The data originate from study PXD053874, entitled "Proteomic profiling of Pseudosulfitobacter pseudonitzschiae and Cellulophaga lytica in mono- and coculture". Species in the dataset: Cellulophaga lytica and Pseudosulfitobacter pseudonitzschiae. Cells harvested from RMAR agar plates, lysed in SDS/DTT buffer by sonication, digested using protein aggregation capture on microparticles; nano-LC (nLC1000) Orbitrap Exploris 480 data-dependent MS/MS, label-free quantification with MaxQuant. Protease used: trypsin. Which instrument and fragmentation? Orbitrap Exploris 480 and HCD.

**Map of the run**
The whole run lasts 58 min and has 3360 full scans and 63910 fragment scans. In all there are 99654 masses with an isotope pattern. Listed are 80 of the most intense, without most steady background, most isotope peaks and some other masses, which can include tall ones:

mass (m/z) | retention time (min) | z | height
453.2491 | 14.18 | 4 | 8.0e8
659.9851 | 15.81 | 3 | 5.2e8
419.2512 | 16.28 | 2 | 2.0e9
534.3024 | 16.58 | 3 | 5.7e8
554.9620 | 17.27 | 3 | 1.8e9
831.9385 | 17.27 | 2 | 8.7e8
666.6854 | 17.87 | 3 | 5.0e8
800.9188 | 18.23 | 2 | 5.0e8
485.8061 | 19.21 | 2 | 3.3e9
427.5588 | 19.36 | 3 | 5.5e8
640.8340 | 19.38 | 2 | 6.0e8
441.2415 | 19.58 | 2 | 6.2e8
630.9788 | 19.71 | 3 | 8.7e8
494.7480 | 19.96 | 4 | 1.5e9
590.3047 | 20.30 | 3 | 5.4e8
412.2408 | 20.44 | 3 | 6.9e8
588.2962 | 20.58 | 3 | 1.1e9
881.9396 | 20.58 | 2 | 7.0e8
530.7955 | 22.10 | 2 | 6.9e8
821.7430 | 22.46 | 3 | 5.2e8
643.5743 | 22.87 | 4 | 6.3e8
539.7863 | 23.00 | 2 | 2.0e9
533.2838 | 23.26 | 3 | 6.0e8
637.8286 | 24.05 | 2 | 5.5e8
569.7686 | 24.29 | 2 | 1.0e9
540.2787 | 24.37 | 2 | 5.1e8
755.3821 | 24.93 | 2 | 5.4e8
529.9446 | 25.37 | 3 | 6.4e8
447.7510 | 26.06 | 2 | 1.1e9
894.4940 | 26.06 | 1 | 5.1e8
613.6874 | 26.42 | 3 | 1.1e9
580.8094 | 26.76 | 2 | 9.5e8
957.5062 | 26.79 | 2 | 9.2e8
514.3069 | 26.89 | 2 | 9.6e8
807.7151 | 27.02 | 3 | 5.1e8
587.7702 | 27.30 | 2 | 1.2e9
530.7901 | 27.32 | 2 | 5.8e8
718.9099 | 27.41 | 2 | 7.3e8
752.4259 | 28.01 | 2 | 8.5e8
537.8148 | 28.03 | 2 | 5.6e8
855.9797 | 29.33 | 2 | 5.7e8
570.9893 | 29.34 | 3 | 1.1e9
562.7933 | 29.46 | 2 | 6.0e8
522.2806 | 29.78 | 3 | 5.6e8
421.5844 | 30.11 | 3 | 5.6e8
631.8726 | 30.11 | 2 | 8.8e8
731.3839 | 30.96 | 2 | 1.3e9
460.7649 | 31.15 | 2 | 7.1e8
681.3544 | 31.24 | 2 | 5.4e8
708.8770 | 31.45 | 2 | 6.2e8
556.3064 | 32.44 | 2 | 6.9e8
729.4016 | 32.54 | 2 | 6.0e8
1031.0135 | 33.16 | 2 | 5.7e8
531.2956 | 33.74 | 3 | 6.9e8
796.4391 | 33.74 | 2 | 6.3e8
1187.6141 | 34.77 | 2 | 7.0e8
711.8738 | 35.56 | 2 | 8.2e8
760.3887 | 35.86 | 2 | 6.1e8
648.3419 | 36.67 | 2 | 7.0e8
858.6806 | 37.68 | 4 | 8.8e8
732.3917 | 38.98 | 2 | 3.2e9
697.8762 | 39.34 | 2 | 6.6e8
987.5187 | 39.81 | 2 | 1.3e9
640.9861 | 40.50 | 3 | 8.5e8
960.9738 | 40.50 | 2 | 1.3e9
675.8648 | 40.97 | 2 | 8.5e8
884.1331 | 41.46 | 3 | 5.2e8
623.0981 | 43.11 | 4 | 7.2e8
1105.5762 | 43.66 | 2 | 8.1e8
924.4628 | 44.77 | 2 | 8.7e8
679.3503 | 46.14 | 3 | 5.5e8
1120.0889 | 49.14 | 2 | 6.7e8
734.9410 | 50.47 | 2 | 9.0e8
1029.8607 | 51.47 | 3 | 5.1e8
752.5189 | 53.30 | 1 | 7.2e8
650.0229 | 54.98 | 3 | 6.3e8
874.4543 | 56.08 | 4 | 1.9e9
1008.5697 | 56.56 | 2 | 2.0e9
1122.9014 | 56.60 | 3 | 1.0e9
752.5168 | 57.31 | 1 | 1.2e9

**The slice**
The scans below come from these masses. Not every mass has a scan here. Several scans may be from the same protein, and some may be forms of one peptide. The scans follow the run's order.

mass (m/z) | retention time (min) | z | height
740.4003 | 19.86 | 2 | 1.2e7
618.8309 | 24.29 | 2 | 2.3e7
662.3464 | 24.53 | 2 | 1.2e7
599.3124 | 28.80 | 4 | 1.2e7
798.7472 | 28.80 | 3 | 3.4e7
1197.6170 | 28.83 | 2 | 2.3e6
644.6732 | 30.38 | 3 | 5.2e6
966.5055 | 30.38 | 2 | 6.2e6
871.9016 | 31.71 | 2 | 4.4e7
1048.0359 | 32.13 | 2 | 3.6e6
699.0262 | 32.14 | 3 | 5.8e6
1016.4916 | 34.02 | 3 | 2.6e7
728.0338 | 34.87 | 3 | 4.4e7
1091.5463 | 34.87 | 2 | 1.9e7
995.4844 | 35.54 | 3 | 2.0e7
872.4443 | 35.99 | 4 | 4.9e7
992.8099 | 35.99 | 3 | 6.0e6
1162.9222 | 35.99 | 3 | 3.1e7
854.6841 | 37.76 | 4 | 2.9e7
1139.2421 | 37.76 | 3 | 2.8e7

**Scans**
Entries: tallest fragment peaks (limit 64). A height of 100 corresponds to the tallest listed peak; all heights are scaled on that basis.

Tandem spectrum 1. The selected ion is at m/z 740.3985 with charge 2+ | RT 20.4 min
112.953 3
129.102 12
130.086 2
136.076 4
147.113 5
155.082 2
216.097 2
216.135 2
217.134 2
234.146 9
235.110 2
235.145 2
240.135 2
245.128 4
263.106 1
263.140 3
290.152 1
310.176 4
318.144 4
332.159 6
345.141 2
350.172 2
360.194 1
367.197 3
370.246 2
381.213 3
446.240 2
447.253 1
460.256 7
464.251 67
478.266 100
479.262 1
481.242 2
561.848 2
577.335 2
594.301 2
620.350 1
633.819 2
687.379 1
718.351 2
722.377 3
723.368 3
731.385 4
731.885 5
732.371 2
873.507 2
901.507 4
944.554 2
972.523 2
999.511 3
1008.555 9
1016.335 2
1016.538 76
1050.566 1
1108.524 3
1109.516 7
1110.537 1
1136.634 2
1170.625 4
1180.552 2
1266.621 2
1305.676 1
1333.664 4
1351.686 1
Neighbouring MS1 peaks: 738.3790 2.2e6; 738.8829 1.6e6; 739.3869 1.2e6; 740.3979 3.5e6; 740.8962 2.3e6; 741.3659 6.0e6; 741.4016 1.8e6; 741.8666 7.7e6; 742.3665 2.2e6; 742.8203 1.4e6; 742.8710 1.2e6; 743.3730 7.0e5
Peptide: RSATGLTTIDPGYK, probability 0.90
From: Citrate synthase (Celly_2176, F0RF22)
Ions assigned: 129.102 y1-H2O; 130.086 y1-NH3; 136.076 Y immonium; 147.113 y1; 155.082 internal PG; 310.176 y2; 318.144 internal PGY; 350.172 y3-NH3; 367.197 y3; 446.240 y4-H2O; 464.251 y4; 687.379 b7; 731.385 prec-H2O²⁺; 731.885 prec-NH3²⁺; 901.507 b9; 999.511 b10-NH3; 1016.538 b10; 1305.676 y13-H2O; 1333.664 b13

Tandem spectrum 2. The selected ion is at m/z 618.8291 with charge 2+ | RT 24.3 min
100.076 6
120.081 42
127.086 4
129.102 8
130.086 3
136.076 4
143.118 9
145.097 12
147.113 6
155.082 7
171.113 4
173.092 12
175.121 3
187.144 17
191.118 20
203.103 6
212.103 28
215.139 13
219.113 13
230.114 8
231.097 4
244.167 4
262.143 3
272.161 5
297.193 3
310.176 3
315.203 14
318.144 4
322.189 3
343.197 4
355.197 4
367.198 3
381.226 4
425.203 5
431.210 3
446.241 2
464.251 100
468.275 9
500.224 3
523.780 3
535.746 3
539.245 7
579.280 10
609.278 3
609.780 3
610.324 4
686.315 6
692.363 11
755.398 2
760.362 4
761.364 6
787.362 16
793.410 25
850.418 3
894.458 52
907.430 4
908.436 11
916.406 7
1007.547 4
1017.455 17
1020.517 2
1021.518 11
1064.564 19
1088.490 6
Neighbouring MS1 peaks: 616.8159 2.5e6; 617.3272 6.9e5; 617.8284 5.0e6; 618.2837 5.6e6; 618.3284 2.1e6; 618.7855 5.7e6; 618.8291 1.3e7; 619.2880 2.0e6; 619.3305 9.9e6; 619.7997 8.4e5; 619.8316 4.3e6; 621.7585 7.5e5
Against scan 1, the neutral mass is about 243.14 Da lighter. Shared peaks include that scan's y1, y2, y3 and y4.
Peptide: ATGLTTIDPGYK, probability 0.99
From: Citrate synthase (Celly_2176, F0RF22)
Ions assigned: 129.102 y1-H2O; 130.086 y1-NH3; 136.076 Y immonium; 143.118 internal GL-CO; 145.097 a2; 147.113 y1; 155.082 b2-H2O; 171.113 internal GL; 173.092 b2; 187.144 internal LT-CO; 203.103 internal TT; 212.103 b3-H2O; 215.139 internal LT; 230.114 b3; 272.161 internal TGL; 310.176 y2; 315.203 a4; 318.144 internal PGY; 343.197 b4; 367.198 y3; 446.241 y4-H2O; 464.251 y4; 523.780 y10-H2O²⁺; 579.280 y5; 692.363 y6; 755.398 b8-H2O; 793.410 y7; 894.458 y8; 1007.547 y9; 1064.564 y10

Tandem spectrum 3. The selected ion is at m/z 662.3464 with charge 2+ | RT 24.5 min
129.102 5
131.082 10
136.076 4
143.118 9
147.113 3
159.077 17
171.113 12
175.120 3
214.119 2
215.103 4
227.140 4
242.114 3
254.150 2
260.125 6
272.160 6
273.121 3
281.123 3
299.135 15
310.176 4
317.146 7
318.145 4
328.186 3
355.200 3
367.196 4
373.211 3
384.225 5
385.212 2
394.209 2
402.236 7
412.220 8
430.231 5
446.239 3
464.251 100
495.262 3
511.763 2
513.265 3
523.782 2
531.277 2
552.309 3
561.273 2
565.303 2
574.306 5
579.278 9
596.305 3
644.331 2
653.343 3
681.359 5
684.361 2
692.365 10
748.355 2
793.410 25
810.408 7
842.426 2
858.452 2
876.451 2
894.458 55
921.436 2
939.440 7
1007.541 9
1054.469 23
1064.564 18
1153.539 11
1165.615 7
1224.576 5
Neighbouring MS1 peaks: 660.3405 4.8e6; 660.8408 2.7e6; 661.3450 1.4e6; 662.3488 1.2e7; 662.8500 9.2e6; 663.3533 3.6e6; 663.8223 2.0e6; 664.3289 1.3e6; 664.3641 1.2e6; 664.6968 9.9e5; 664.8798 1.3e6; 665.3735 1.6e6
Against scan 2, the neutral mass is about 87.03 Da heavier. Recurring here: scan 2's y3, y4, y5, y6, y7, y8, y9 and y10. Shifted by that mass: scan 2's b2 to 260.125 (b3 here), b3 to 317.146 (b4 here), b4 to 430.231 (b5 here).
Peptide: SATGLTTIDPGYK, probability 0.99
From: Citrate synthase (Celly_2176, F0RF22)
Ions assigned: 129.102 y1-H2O; 131.082 a2; 136.076 Y immonium; 143.118 internal GL-CO; 147.113 y1; 159.077 b2; 171.113 internal GL; 242.114 b3-H2O; 254.150 internal TGL-H2O; 260.125 b3; 272.160 internal TGL; 299.135 b4-H2O; 310.176 y2; 317.146 b4; 318.145 internal PGY; 367.196 y3; 373.211 internal TGLT; 402.236 a5; 412.220 b5-H2O; 430.231 b5; 446.239 y4-H2O; 464.251 y4; 513.265 b6-H2O; 523.782 y10-H2O²⁺; 531.277 b6; 561.273 y5-H2O; 574.306 y11-H2O²⁺; 579.278 y5; 653.343 prec-H2O²⁺; 692.365 y6; 793.410 y7; 842.426 b9-H2O; 876.451 y8-H2O; 894.458 y8; 1007.541 y9; 1064.564 y10; 1165.615 y11

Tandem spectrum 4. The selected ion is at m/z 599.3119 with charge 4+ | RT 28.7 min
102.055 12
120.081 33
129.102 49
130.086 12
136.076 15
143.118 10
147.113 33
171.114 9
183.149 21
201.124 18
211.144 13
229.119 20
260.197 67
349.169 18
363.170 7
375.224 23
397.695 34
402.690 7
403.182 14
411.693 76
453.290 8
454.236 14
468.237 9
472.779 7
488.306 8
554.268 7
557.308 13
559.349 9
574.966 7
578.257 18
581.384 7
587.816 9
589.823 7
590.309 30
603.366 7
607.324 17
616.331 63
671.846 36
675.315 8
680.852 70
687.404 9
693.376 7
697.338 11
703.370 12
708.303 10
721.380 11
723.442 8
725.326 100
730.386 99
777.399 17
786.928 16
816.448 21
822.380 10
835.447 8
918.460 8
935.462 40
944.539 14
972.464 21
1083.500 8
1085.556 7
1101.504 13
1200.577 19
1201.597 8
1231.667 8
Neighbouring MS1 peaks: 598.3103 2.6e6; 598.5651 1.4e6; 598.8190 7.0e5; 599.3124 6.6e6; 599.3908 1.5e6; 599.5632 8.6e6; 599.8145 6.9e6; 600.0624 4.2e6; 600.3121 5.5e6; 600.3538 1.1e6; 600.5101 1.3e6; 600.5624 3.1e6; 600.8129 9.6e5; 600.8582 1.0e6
Peptide: GNKYDFPIVEGTEKEQAIDIK, probability 0.99
From: Citrate synthase (Celly_2176, F0RF22)
Ions assigned: 102.055 E immonium; 120.081 F immonium; 129.102 y1-H2O; 130.086 y1-NH3; 136.076 Y immonium; 147.113 y1; 183.149 internal PI-CO; 201.124 internal VE-CO; 211.144 internal PI; 229.119 internal VE; 260.197 y2; 363.170 b6²⁺; 375.224 y3; 402.690 b7-H2O²⁺; 403.182 b7-NH3²⁺; 411.693 b7²⁺; 454.236 y12³⁺; 468.237 b8²⁺; 472.779 y8²⁺; 488.306 y4; 557.308 y15³⁺; 559.349 y5; 578.257 b5; 587.816 y10²⁺; 607.324 y11-H2O²⁺; 616.331 y11²⁺; 671.846 y12-H2O²⁺; 680.852 y12²⁺; 687.404 y6; 708.303 b6-NH3; 721.380 y13-H2O²⁺; 725.326 b6; 730.386 y13²⁺; 786.928 y14²⁺; 816.448 y7; 822.380 b7; 835.447 y15²⁺; 935.462 b8; 944.539 y8

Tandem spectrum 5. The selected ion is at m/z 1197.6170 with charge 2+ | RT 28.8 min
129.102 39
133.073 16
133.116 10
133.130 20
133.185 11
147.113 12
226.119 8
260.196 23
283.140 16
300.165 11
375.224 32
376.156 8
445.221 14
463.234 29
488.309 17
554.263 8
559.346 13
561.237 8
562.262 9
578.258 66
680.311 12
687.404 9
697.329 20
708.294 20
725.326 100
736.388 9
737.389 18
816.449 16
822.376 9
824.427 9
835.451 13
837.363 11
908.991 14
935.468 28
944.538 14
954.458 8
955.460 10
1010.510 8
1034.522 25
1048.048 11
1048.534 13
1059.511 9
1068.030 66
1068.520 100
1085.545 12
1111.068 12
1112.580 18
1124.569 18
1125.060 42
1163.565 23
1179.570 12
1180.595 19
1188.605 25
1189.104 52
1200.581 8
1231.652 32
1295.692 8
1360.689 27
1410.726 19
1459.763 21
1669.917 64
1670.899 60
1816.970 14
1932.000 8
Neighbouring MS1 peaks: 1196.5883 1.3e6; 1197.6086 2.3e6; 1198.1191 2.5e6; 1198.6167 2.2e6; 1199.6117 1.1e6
The same neutral mass as scan 4, in a different charge state and at about the same time. Recurring here: scan 4's y2, y3, y4, y5, y6, y7, y8 and y15²⁺.
Peptide: GNKYDFPIVEGTEKEQAIDIK, probability 0.99
From: Citrate synthase (Celly_2176, F0RF22)
Ions assigned: 129.102 y1-H2O; 147.113 y1; 260.196 y2; 283.140 b3-NH3; 300.165 b3; 375.224 y3; 445.221 b4-H2O; 463.234 b4; 488.309 y4; 554.263 internal KYDF; 559.346 y5; 561.237 b5-NH3; 578.258 b5; 687.404 y6; 697.329 a6; 708.294 b6-NH3; 725.326 b6; 816.449 y7; 822.376 b7; 835.451 y15²⁺; 908.991 y16²⁺; 935.468 b8; 944.538 y8; 1010.510 b18²⁺; 1034.522 b9; 1048.048 y18²⁺; 1059.511 b19-NH3²⁺; 1068.030 b19²⁺; 1124.569 b20²⁺; 1163.565 b10; 1188.605 prec-H2O²⁺; 1189.104 prec-NH3²⁺; 1231.652 y11; 1360.689 y12; 1459.763 y13; 1669.917 y15; 1816.970 y16; 1932.000 y17

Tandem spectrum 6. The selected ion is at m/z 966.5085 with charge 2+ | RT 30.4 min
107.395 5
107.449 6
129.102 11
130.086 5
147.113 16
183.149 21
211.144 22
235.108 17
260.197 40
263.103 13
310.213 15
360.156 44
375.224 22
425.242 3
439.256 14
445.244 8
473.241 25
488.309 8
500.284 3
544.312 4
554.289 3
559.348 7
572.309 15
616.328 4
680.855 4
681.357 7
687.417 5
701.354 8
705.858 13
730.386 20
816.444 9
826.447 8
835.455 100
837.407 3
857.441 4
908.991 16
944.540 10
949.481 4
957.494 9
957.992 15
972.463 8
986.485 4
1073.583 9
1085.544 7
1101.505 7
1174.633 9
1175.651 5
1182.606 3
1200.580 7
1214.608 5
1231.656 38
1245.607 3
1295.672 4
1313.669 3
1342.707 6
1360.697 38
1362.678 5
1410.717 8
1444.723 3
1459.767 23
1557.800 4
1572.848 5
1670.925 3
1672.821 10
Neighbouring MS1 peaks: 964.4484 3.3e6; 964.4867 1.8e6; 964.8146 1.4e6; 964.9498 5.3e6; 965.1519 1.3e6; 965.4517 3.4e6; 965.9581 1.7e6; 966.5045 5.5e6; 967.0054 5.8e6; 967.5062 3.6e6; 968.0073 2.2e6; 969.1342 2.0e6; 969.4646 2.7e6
Relative to scan 4, the neutral mass is about 462.22 Da lighter. The peaks in common include that scan's y4, y5, y7, y8, y11²⁺, y12²⁺, y13²⁺ and y15²⁺. Shifted by that mass: that scan's b6 to 263.103 (b2 here), b7 to 360.156 (b3 here), b8 to 473.241 (b4 here).
Peptide: DFPIVEGTEKEQAIDIK, probability 0.99
From: Citrate synthase (Celly_2176, F0RF22)
Ions assigned: 129.102 y1-H2O; 130.086 y1-NH3; 147.113 y1; 183.149 internal PI-CO; 211.144 internal PI; 235.108 a2; 260.197 y2; 263.103 b2; 310.213 internal PIV; 360.156 b3; 375.224 y3; 439.256 internal PIVE; 445.244 a4; 473.241 b4; 488.309 y4; 544.312 a5; 559.348 y5; 572.309 b5; 616.328 y11²⁺; 680.855 y12²⁺; 681.357 y12²⁺ iso1; 701.354 b6; 730.386 y13²⁺; 816.444 y7; 826.447 y15-H2O²⁺; 835.455 y15²⁺; 908.991 y16²⁺; 944.540 y8; 957.494 prec-H2O²⁺; 957.992 prec-NH3²⁺; 1073.583 y9; 1174.633 y10; 1231.656 y11; 1245.607 b11; 1360.697 y12; 1459.767 y13; 1572.848 y14; 1672.821 b15

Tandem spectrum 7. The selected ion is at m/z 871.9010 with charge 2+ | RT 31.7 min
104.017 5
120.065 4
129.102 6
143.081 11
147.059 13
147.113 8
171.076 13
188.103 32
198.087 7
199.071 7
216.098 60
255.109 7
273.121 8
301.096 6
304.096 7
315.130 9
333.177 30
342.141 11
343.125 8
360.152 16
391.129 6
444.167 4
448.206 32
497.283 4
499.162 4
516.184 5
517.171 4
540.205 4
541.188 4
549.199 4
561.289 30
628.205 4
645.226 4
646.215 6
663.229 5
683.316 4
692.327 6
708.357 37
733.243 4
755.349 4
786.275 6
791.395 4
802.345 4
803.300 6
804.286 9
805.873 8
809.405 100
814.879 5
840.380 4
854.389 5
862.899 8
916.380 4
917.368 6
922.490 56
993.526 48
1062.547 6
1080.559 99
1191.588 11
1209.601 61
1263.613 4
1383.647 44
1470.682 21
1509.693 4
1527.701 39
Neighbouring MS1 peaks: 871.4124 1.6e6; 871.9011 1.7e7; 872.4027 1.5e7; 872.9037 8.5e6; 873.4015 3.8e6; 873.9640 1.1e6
Peptide: NTGSC[+71.0371]ESAITFLDGEK, probability 0.90
From: Citrate synthase (Celly_2176, F0RF22)
Ions assigned: 129.102 y1-H2O; 147.113 y1; 188.103 a2; 198.087 b2-H2O; 199.071 b2-NH3; 216.098 b2; 255.109 b3-H2O; 273.121 b3; 304.096 internal C[+71.0371]E; 333.177 y3; 342.141 b4-H2O; 343.125 b4-NH3; 360.152 b4; 391.129 internal SC[+71.0371]E; 448.206 y4; 516.184 b5-H2O; 517.171 b5-NH3; 561.289 y5; 645.226 b6-H2O; 646.215 b6-NH3; 683.316 y12-H2O²⁺; 692.327 y12²⁺; 708.357 y6; 733.243 b7-NH3; 755.349 y14-H2O²⁺; 791.395 y7-H2O; 803.300 b8-H2O; 804.286 b8-NH3; 805.873 y15-H2O²⁺; 809.405 y7; 814.879 y15²⁺; 862.899 prec-H2O²⁺; 916.380 b9-H2O; 917.368 b9-NH3; 922.490 y8; 993.526 y9; 1062.547 y10-H2O; 1080.559 y10; 1191.588 y11-H2O; 1209.601 y11; 1383.647 y12; 1470.682 y13; 1509.693 y14-H2O; 1527.701 y14

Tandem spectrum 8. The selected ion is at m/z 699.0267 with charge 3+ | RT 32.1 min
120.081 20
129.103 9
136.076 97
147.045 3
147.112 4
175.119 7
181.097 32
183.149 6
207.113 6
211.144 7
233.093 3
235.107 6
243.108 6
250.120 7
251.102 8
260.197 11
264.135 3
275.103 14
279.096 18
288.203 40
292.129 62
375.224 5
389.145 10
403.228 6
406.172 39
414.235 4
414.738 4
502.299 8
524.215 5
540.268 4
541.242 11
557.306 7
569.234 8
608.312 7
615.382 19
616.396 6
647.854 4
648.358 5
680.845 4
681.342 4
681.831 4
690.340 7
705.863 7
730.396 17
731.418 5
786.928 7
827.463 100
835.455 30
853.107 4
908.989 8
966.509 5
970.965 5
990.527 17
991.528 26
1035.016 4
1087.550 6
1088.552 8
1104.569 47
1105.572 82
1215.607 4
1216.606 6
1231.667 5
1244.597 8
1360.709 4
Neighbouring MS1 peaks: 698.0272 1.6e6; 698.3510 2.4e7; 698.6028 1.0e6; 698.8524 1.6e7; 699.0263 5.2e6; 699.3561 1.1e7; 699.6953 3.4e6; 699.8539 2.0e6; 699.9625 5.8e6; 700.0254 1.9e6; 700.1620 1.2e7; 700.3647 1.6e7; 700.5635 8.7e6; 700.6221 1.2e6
Relative to scan 6, the neutral mass is about 163.06 Da heavier. The peaks in common include that scan's y2, y3, y11, y12, y12²⁺, y13²⁺, y15²⁺ and y16²⁺.
Peptide: YDFPIVEGTEKEQAIDIK, probability 0.99
From: Citrate synthase (Celly_2176, F0RF22)
Ions assigned: 120.081 F immonium; 129.103 y1-H2O; 136.076 Y immonium; 147.112 y1; 251.102 a2; 260.197 y2; 279.096 b2; 375.224 y3; 557.306 y15³⁺; 680.845 y12²⁺; 681.342 y12²⁺ iso1; 730.396 y13²⁺; 786.928 y14²⁺; 835.455 y15²⁺; 908.989 y16²⁺; 966.509 y17²⁺; 1231.667 y11; 1360.709 y12
Probably co-isolated: YQNYPDIVDLR, 2+, precursor 698.35. Ions: 175.119 y1; 288.203 y2; 292.129 b2; 403.228 y3; 406.172 b3; 502.299 y4; 569.234 b4; 615.382 y5; 827.463 y7; 990.527 y8; 1104.569 y9

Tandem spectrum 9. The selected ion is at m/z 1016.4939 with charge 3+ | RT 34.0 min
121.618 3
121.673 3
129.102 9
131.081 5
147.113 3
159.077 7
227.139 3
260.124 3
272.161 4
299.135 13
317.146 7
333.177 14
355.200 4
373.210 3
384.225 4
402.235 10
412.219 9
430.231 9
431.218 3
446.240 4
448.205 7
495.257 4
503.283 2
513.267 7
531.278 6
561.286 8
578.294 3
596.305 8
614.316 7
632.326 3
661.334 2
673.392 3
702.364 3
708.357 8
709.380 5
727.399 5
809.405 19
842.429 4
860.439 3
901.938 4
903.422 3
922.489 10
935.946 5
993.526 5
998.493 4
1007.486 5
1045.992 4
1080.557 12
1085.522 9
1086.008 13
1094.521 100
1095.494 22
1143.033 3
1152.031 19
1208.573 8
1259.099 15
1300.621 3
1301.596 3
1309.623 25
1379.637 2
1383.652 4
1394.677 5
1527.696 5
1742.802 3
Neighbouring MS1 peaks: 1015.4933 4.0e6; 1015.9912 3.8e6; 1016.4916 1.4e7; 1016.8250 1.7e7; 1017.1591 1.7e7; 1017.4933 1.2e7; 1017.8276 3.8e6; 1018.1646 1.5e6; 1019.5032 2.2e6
Against scan 7, this peptide measures about 1304.67 Da heavier. Shared peaks include that scan's y5, y6, y7, y8, y9, y10, y12 and y14.
Peptide: SATGLTTIDPGYKNTGSC[+71.0371]ESAITFLDGEK, probability 0.90
From: Citrate synthase (Celly_2176, F0RF22)
Ions assigned: 129.102 y1-H2O; 131.081 a2; 147.113 y1; 159.077 b2; 260.124 b3; 272.161 internal TGL; 299.135 b4-H2O; 317.146 b4; 333.177 y3; 373.210 internal TGLT; 402.235 a5; 412.219 b5-H2O; 430.231 b5; 431.218 internal TTID; 446.240 internal PGYK; 448.205 y4; 503.283 a6; 513.267 b6-H2O; 531.278 b6; 561.286 y5; 596.305 y11-H2O²⁺; 614.316 b7-H2O; 632.326 b7; 661.334 internal PGYKNT; 708.357 y6; 727.399 b8-H2O; 809.405 y7; 842.429 b9-H2O; 860.439 b9; 922.489 y8; 935.946 y17²⁺; 993.526 y9; 1045.992 y19²⁺; 1080.557 y10; 1086.008 y20-NH3²⁺; 1094.521 y20²⁺; 1143.033 y21-H2O²⁺; 1152.031 y21²⁺; 1208.573 y22²⁺; 1259.099 y23²⁺; 1309.623 y24²⁺; 1383.652 y12; 1394.677 y26²⁺; 1527.696 y14; 1742.802 y16

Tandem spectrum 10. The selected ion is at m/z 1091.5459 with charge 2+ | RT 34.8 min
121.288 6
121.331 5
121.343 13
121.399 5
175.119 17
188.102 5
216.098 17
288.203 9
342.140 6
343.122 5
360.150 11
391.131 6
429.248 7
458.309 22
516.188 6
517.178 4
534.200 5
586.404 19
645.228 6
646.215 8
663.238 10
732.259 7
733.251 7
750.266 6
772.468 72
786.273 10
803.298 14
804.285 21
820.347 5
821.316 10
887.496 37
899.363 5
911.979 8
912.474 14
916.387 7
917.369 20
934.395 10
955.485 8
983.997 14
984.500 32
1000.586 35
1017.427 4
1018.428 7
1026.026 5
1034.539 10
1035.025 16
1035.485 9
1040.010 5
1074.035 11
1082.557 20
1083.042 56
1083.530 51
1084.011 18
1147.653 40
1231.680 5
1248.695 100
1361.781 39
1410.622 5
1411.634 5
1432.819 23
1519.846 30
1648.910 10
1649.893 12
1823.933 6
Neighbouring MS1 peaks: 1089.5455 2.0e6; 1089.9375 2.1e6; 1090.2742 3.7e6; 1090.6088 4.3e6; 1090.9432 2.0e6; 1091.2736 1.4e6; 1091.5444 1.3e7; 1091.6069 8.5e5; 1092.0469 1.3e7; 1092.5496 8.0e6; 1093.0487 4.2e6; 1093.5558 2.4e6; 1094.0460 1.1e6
Compared with scan 7, the neutral mass is about 439.29 Da heavier. The peaks in common include that scan's b2 and b4. Shifted by that mass: that scan's y1 to 586.404 (y5 here), y3 to 772.468 (y7 here), y4 to 887.496 (y8 here), y5 to 1000.586 (y9 here), y6 to 1147.653 (y10 here).
Peptide: NTGSC[+71.0371]ESAITFLDGEKGILR, probability 0.90
From: Citrate synthase (Celly_2176, F0RF22)
Ions assigned: 175.119 y1; 188.102 a2; 216.098 b2; 288.203 y2; 342.140 b4-H2O; 343.122 b4-NH3; 360.150 b4; 391.131 internal SC[+71.0371]E; 458.309 y4; 516.188 b5-H2O; 517.178 b5-NH3; 534.200 b5; 586.404 y5; 645.228 b6-H2O; 646.215 b6-NH3; 663.238 b6; 732.259 b7-H2O; 733.251 b7-NH3; 750.266 b7; 772.468 y7; 803.298 b8-H2O; 804.285 b8-NH3; 821.316 b8; 887.496 y8; 911.979 y16²⁺; 912.474 y16²⁺ iso1; 916.387 b9-H2O; 917.369 b9-NH3; 934.395 b9; 955.485 y17²⁺; 983.997 y18²⁺; 984.500 y18²⁺ iso1; 1000.586 y9; 1017.427 b10-H2O; 1018.428 b10-NH3; 1026.026 y19-NH3²⁺; 1034.539 y19²⁺; 1082.557 prec-H2O²⁺; 1083.042 prec-NH3²⁺; 1147.653 y10; 1231.680 y11-NH3; 1248.695 y11; 1361.781 y12; 1410.622 b13; 1411.634 b13 iso1; 1432.819 y13; 1519.846 y14; 1648.910 y15

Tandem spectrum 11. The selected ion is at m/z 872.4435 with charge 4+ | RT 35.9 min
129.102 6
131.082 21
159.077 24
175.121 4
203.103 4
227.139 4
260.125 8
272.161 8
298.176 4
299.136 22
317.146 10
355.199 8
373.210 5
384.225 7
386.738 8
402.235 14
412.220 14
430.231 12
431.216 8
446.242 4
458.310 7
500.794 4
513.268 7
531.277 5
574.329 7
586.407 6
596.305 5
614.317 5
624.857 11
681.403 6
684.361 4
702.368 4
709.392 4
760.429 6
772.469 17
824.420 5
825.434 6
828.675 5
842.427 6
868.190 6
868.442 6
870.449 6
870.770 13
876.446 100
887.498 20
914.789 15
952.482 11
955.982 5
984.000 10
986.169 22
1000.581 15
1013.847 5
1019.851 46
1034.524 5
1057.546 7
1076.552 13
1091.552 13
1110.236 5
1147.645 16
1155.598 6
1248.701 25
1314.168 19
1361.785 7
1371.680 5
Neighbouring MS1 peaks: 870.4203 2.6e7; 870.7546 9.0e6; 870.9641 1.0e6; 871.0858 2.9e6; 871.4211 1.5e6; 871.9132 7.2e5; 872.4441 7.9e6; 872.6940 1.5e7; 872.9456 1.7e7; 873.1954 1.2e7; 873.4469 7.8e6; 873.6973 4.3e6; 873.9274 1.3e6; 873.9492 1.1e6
Relative to scan 9, this peptide measures about 439.29 Da heavier. Recurring here: that scan's b2, b3, b4, b5 and b6. Shifted by that mass: that scan's y1 to 586.407 (y5 here), y3 to 772.469 (y7 here), y4 to 887.498 (y8 here), y5 to 1000.581 (y9 here), y6 to 1147.645 (y10 here).
Peptide: SATGLTTIDPGYKNTGSC[+71.0371]ESAITFLDGEKGILR, probability 0.90
From: Citrate synthase (Celly_2176, F0RF22)
Ions assigned: 131.082 a2; 159.077 b2; 175.121 y1; 203.103 internal TT; 260.125 b3; 272.161 internal TGL; 299.136 b4-H2O; 317.146 b4; 373.210 internal TGLT; 386.738 y7²⁺; 402.235 a5; 412.220 b5-H2O; 430.231 b5; 431.216 internal TTID; 446.242 internal PGYK; 458.310 y4; 500.794 y9²⁺; 513.268 b6-H2O; 531.277 b6; 574.329 y10²⁺; 586.407 y5; 614.317 b7-H2O; 624.857 y11²⁺; 681.403 y12²⁺; 760.429 y14²⁺; 772.469 y7; 842.427 b9-H2O; 868.190 prec-NH3⁴⁺; 868.442 prec-NH3⁴⁺ iso1; 876.446 y24³⁺; 887.498 y8; 914.789 y25³⁺; 952.482 y26³⁺; 984.000 y18²⁺; 986.169 y27³⁺; 1000.581 y9; 1019.851 y28³⁺; 1034.524 y19²⁺; 1057.546 y29³⁺; 1076.552 y30³⁺; 1091.552 y20²⁺; 1110.236 y31³⁺; 1147.645 y10; 1155.598 y21²⁺; 1248.701 y11; 1314.168 y24²⁺; 1361.785 y12; 1371.680 y25²⁺

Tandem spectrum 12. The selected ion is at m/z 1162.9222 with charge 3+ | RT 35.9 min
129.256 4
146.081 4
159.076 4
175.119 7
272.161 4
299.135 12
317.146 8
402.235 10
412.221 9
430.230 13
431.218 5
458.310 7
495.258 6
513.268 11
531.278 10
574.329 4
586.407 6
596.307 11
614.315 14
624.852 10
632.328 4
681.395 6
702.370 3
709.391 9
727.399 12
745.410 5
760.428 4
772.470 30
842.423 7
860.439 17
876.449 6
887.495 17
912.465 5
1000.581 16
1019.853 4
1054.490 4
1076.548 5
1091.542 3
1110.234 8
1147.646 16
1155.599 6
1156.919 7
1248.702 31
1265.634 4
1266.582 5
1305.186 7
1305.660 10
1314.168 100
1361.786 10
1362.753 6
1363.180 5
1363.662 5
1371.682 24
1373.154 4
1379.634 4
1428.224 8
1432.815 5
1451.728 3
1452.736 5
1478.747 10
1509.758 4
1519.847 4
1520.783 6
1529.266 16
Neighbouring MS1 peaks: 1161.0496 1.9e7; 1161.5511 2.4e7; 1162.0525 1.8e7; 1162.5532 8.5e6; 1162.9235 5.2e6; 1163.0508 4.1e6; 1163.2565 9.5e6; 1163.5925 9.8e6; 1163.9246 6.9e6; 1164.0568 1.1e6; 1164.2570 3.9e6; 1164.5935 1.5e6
Same neutral mass as scan 11, at another charge and at about the same time. Recurring here: that scan's y12²⁺, y14²⁺, y20²⁺, y21²⁺, y24²⁺, y25²⁺, y30³⁺ and y31³⁺.
Peptide: SATGLTTIDPGYKNTGSC[+71.0371]ESAITFLDGEKGILR, probability 0.90
From: Citrate synthase (Celly_2176, F0RF22)
Ions assigned: 159.076 b2; 175.119 y1; 272.161 internal TGL; 299.135 b4-H2O; 317.146 b4; 402.235 a5; 412.221 b5-H2O; 430.230 b5; 458.310 y4; 513.268 b6-H2O; 531.278 b6; 574.329 y10²⁺; 586.407 y5; 614.315 b7-H2O; 624.852 y11²⁺; 632.328 b7; 681.395 y12²⁺; 727.399 b8-H2O; 745.410 b8; 760.428 y14²⁺; 772.470 y7; 842.423 b9-H2O; 860.439 b9; 887.495 y8; 1000.581 y9; 1054.490 b21-H2O²⁺; 1076.548 y30³⁺; 1091.542 y20²⁺; 1110.234 y31³⁺; 1147.646 y10; 1155.599 y21²⁺; 1156.919 prec-H2O³⁺; 1248.702 y11; 1265.634 y23²⁺; 1305.660 b13; 1314.168 y24²⁺; 1361.786 y12; 1363.180 y25-NH3²⁺; 1371.682 y25²⁺; 1428.224 y26²⁺; 1432.815 y13; 1478.747 y27²⁺; 1519.847 y14; 1520.783 b15; 1529.266 y28²⁺

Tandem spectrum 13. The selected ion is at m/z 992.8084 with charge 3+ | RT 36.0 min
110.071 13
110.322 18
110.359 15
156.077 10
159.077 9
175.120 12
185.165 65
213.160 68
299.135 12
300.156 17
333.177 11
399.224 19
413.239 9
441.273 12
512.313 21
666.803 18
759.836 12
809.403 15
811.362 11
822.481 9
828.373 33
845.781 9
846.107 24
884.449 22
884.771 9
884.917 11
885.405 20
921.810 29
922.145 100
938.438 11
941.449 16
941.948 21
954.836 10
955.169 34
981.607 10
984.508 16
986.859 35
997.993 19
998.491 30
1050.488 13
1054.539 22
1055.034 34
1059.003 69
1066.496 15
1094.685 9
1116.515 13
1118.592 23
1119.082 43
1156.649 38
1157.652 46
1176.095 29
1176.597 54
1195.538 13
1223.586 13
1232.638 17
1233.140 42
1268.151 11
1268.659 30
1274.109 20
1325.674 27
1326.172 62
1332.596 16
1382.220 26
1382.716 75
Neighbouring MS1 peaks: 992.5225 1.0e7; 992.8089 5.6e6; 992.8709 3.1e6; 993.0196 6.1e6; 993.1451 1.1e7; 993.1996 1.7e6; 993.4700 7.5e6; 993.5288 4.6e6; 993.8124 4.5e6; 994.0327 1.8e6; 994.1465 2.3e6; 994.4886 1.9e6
Against scan 9, the neutral mass is about 71.06 Da lighter. Recurring here: that scan's b2, y3 and y7. Moved by the same mass, divided by the ion's charge: that scan's y20²⁺ to 1059.003, y21²⁺ to 1116.515, y23²⁺ to 1223.586, y24²⁺ to 1274.109.
Peptide: SATGLTTIDPGYKNTGSCESAITFLDGEK, probability 0.85 / something unlisted, probability 0.15
From: Citrate synthase (Celly_2176, F0RF22)
Ions assigned: 159.077 b2; 299.135 b4-H2O; 333.177 y3; 809.403 y7; 1050.488 y20-NH3²⁺; 1059.003 y20²⁺; 1116.515 y21²⁺; 1223.586 y23²⁺; 1274.109 y24²⁺

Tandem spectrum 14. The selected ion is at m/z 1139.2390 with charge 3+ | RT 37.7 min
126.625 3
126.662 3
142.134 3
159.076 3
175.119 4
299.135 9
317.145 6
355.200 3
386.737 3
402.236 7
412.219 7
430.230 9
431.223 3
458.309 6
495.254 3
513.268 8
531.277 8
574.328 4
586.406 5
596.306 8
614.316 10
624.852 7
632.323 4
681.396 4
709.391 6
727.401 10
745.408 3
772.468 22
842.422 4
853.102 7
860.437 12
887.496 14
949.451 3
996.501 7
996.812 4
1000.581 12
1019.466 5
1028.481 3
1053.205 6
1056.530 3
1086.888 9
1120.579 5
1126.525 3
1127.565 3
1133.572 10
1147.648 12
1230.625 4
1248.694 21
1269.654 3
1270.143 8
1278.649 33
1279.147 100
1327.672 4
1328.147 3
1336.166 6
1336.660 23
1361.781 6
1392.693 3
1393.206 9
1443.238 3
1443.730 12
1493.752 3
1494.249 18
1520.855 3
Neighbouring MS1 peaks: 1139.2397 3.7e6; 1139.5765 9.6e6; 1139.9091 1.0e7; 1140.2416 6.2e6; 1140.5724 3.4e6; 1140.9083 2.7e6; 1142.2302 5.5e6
Against scan 12, the neutral mass is about 71.05 Da lighter. The peaks in common include that scan's y8, y9, y10, y10²⁺, y11, y11²⁺, y12 and y12²⁺. Moved by the same mass, divided by the ion's charge: that scan's y24²⁺ to 1278.649, y25²⁺ to 1336.166, y26²⁺ to 1392.693, y28²⁺ to 1493.752.
Peptide: SATGLTTIDPGYKNTGSCESAITFLDGEKGILR, probability 0.90
From: Citrate synthase (Celly_2176, F0RF22)
Ions assigned: 159.076 b2; 175.119 y1; 299.135 b4-H2O; 317.145 b4; 386.737 y7²⁺; 402.236 a5; 412.219 b5-H2O; 430.230 b5; 458.309 y4; 513.268 b6-H2O; 531.277 b6; 574.328 y10²⁺; 586.406 y5; 614.316 b7-H2O; 624.852 y11²⁺; 632.323 b7; 681.396 y12²⁺; 727.401 b8-H2O; 745.408 b8; 772.468 y7; 842.422 b9-H2O; 860.437 b9; 887.496 y8; 996.501 b11-H2O; 1000.581 y9; 1019.466 b21-NH3²⁺; 1126.525 b23-NH3²⁺; 1133.572 prec-NH3³⁺; 1147.648 y10; 1248.694 y11; 1270.143 y24-NH3²⁺; 1278.649 y24²⁺; 1336.166 y25²⁺; 1361.781 y12; 1392.693 y26²⁺; 1393.206 y26²⁺ iso1; 1493.752 y28²⁺

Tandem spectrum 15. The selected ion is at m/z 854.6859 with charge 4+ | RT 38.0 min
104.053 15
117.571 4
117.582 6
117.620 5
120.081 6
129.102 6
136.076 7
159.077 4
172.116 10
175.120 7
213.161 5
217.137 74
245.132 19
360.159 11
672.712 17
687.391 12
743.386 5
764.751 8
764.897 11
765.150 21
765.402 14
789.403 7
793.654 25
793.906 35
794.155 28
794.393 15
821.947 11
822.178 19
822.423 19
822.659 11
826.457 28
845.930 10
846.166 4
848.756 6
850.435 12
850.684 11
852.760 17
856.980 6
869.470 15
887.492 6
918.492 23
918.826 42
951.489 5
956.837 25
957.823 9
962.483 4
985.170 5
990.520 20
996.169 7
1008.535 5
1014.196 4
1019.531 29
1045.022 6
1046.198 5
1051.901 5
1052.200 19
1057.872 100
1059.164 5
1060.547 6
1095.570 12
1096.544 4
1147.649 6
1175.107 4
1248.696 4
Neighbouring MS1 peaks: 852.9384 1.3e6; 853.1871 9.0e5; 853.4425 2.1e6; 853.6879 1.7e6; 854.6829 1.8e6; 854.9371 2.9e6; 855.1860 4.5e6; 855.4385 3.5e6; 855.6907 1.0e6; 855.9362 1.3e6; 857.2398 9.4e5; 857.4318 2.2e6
The same neutral mass as scan 14, in a different charge state and at about the same time. Recurring here: that scan's b2, y1, y8, y10 and y11.
Peptide: SATGLTTIDPGYKNTGSCESAITFLDGEKGILR, probability 0.65 / something unlisted, probability 0.35
From: Citrate synthase (Celly_2176, F0RF22), if the peptide is right
Ions assigned: 120.081 F immonium; 136.076 Y immonium; 159.077 b2; 175.120 y1; 789.403 b16²⁺; 850.435 prec-NH3⁴⁺; 850.684 prec-NH3⁴⁺ iso1; 852.760 y24³⁺; 887.492 y8; 962.483 y27³⁺; 996.169 y28³⁺; 1147.649 y10; 1248.696 y11

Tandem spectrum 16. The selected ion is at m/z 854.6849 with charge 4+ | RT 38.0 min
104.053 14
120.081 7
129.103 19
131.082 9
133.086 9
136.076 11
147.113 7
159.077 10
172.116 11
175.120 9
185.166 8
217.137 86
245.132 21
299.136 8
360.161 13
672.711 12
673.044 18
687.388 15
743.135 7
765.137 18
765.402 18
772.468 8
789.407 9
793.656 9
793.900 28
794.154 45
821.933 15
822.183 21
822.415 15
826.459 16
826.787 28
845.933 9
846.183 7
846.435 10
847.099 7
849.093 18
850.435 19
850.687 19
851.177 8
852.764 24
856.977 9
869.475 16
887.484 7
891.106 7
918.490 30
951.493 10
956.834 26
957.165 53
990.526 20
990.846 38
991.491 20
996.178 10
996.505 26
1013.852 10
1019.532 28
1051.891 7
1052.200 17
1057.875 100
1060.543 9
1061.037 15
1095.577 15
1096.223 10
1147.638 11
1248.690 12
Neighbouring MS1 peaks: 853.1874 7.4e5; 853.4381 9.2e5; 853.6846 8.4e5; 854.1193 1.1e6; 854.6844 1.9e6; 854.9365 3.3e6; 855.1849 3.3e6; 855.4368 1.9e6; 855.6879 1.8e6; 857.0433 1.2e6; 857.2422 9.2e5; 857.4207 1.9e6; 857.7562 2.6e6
Same neutral mass as scan 14, in a different charge state and at about the same time. Shared peaks include scan 14's b2, y1, y7, y8, y10 and y11.
Peptide: SATGLTTIDPGYKNTGSCESAITFLDGEKGILR, probability 0.90
From: Citrate synthase (Celly_2176, F0RF22)
Ions assigned: 120.081 F immonium; 131.082 a2; 136.076 Y immonium; 159.077 b2; 175.120 y1; 299.136 b4-H2O; 772.468 y7; 789.407 b16²⁺; 850.435 prec-NH3⁴⁺; 850.687 prec-NH3⁴⁺ iso1; 852.764 y24³⁺; 869.475 y8-H2O; 887.484 y8; 891.106 y25³⁺; 996.178 y28³⁺; 996.505 b11-H2O; 1147.638 y10; 1248.690 y11

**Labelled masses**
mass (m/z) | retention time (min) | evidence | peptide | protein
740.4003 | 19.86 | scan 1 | RSATGLTTIDPGYK | Citrate synthase (F0RF22)
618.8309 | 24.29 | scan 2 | ATGLTTIDPGYK | Citrate synthase (F0RF22)
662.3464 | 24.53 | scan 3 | SATGLTTIDPGYK | Citrate synthase (F0RF22)
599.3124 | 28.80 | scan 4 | GNKYDFPIVEGTEKEQAIDIK | Citrate synthase (F0RF22)
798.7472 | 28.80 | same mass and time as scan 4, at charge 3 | GNKYDFPIVEGTEKEQAIDIK | Citrate synthase (F0RF22)
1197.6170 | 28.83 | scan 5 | GNKYDFPIVEGTEKEQAIDIK | Citrate synthase (F0RF22)
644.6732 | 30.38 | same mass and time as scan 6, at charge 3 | DFPIVEGTEKEQAIDIK | Citrate synthase (F0RF22)
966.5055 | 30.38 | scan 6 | DFPIVEGTEKEQAIDIK | Citrate synthase (F0RF22)
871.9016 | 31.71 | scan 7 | NTGSC[+71.0371]ESAITFLDGEK | Citrate synthase (F0RF22)
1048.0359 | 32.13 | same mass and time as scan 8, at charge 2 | YDFPIVEGTEKEQAIDIK | Citrate synthase (F0RF22)
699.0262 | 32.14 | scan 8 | YDFPIVEGTEKEQAIDIK | Citrate synthase (F0RF22)
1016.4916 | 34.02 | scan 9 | SATGLTTIDPGYKNTGSC[+71.0371]ESAITFLDGEK | Citrate synthase (F0RF22)
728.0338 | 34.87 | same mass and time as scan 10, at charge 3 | NTGSC[+71.0371]ESAITFLDGEKGILR | Citrate synthase (F0RF22)
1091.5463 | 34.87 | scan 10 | NTGSC[+71.0371]ESAITFLDGEKGILR | Citrate synthase (F0RF22)
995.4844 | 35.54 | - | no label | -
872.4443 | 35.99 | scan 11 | SATGLTTIDPGYKNTGSC[+71.0371]ESAITFLDGEKGILR | Citrate synthase (F0RF22)
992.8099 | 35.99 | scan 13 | SATGLTTIDPGYKNTGSCESAITFLDGEK | Citrate synthase (F0RF22)
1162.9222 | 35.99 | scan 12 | SATGLTTIDPGYKNTGSC[+71.0371]ESAITFLDGEKGILR | Citrate synthase (F0RF22)
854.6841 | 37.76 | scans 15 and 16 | SATGLTTIDPGYKNTGSCESAITFLDGEKGILR | Citrate synthase (F0RF22)
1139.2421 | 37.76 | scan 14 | SATGLTTIDPGYKNTGSCESAITFLDGEKGILR | Citrate synthase (F0RF22)

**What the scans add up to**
- Scans 1, 2, 3, 4, 5, 6, 7, 8, 9, 10, 11, 12, 13, 14 and 16: 10 peptides of Citrate synthase (Celly_2176, F0RF22). These scans cover residues 11-31 and 34-67 of its 427 residues. Scan 15 may belong here too.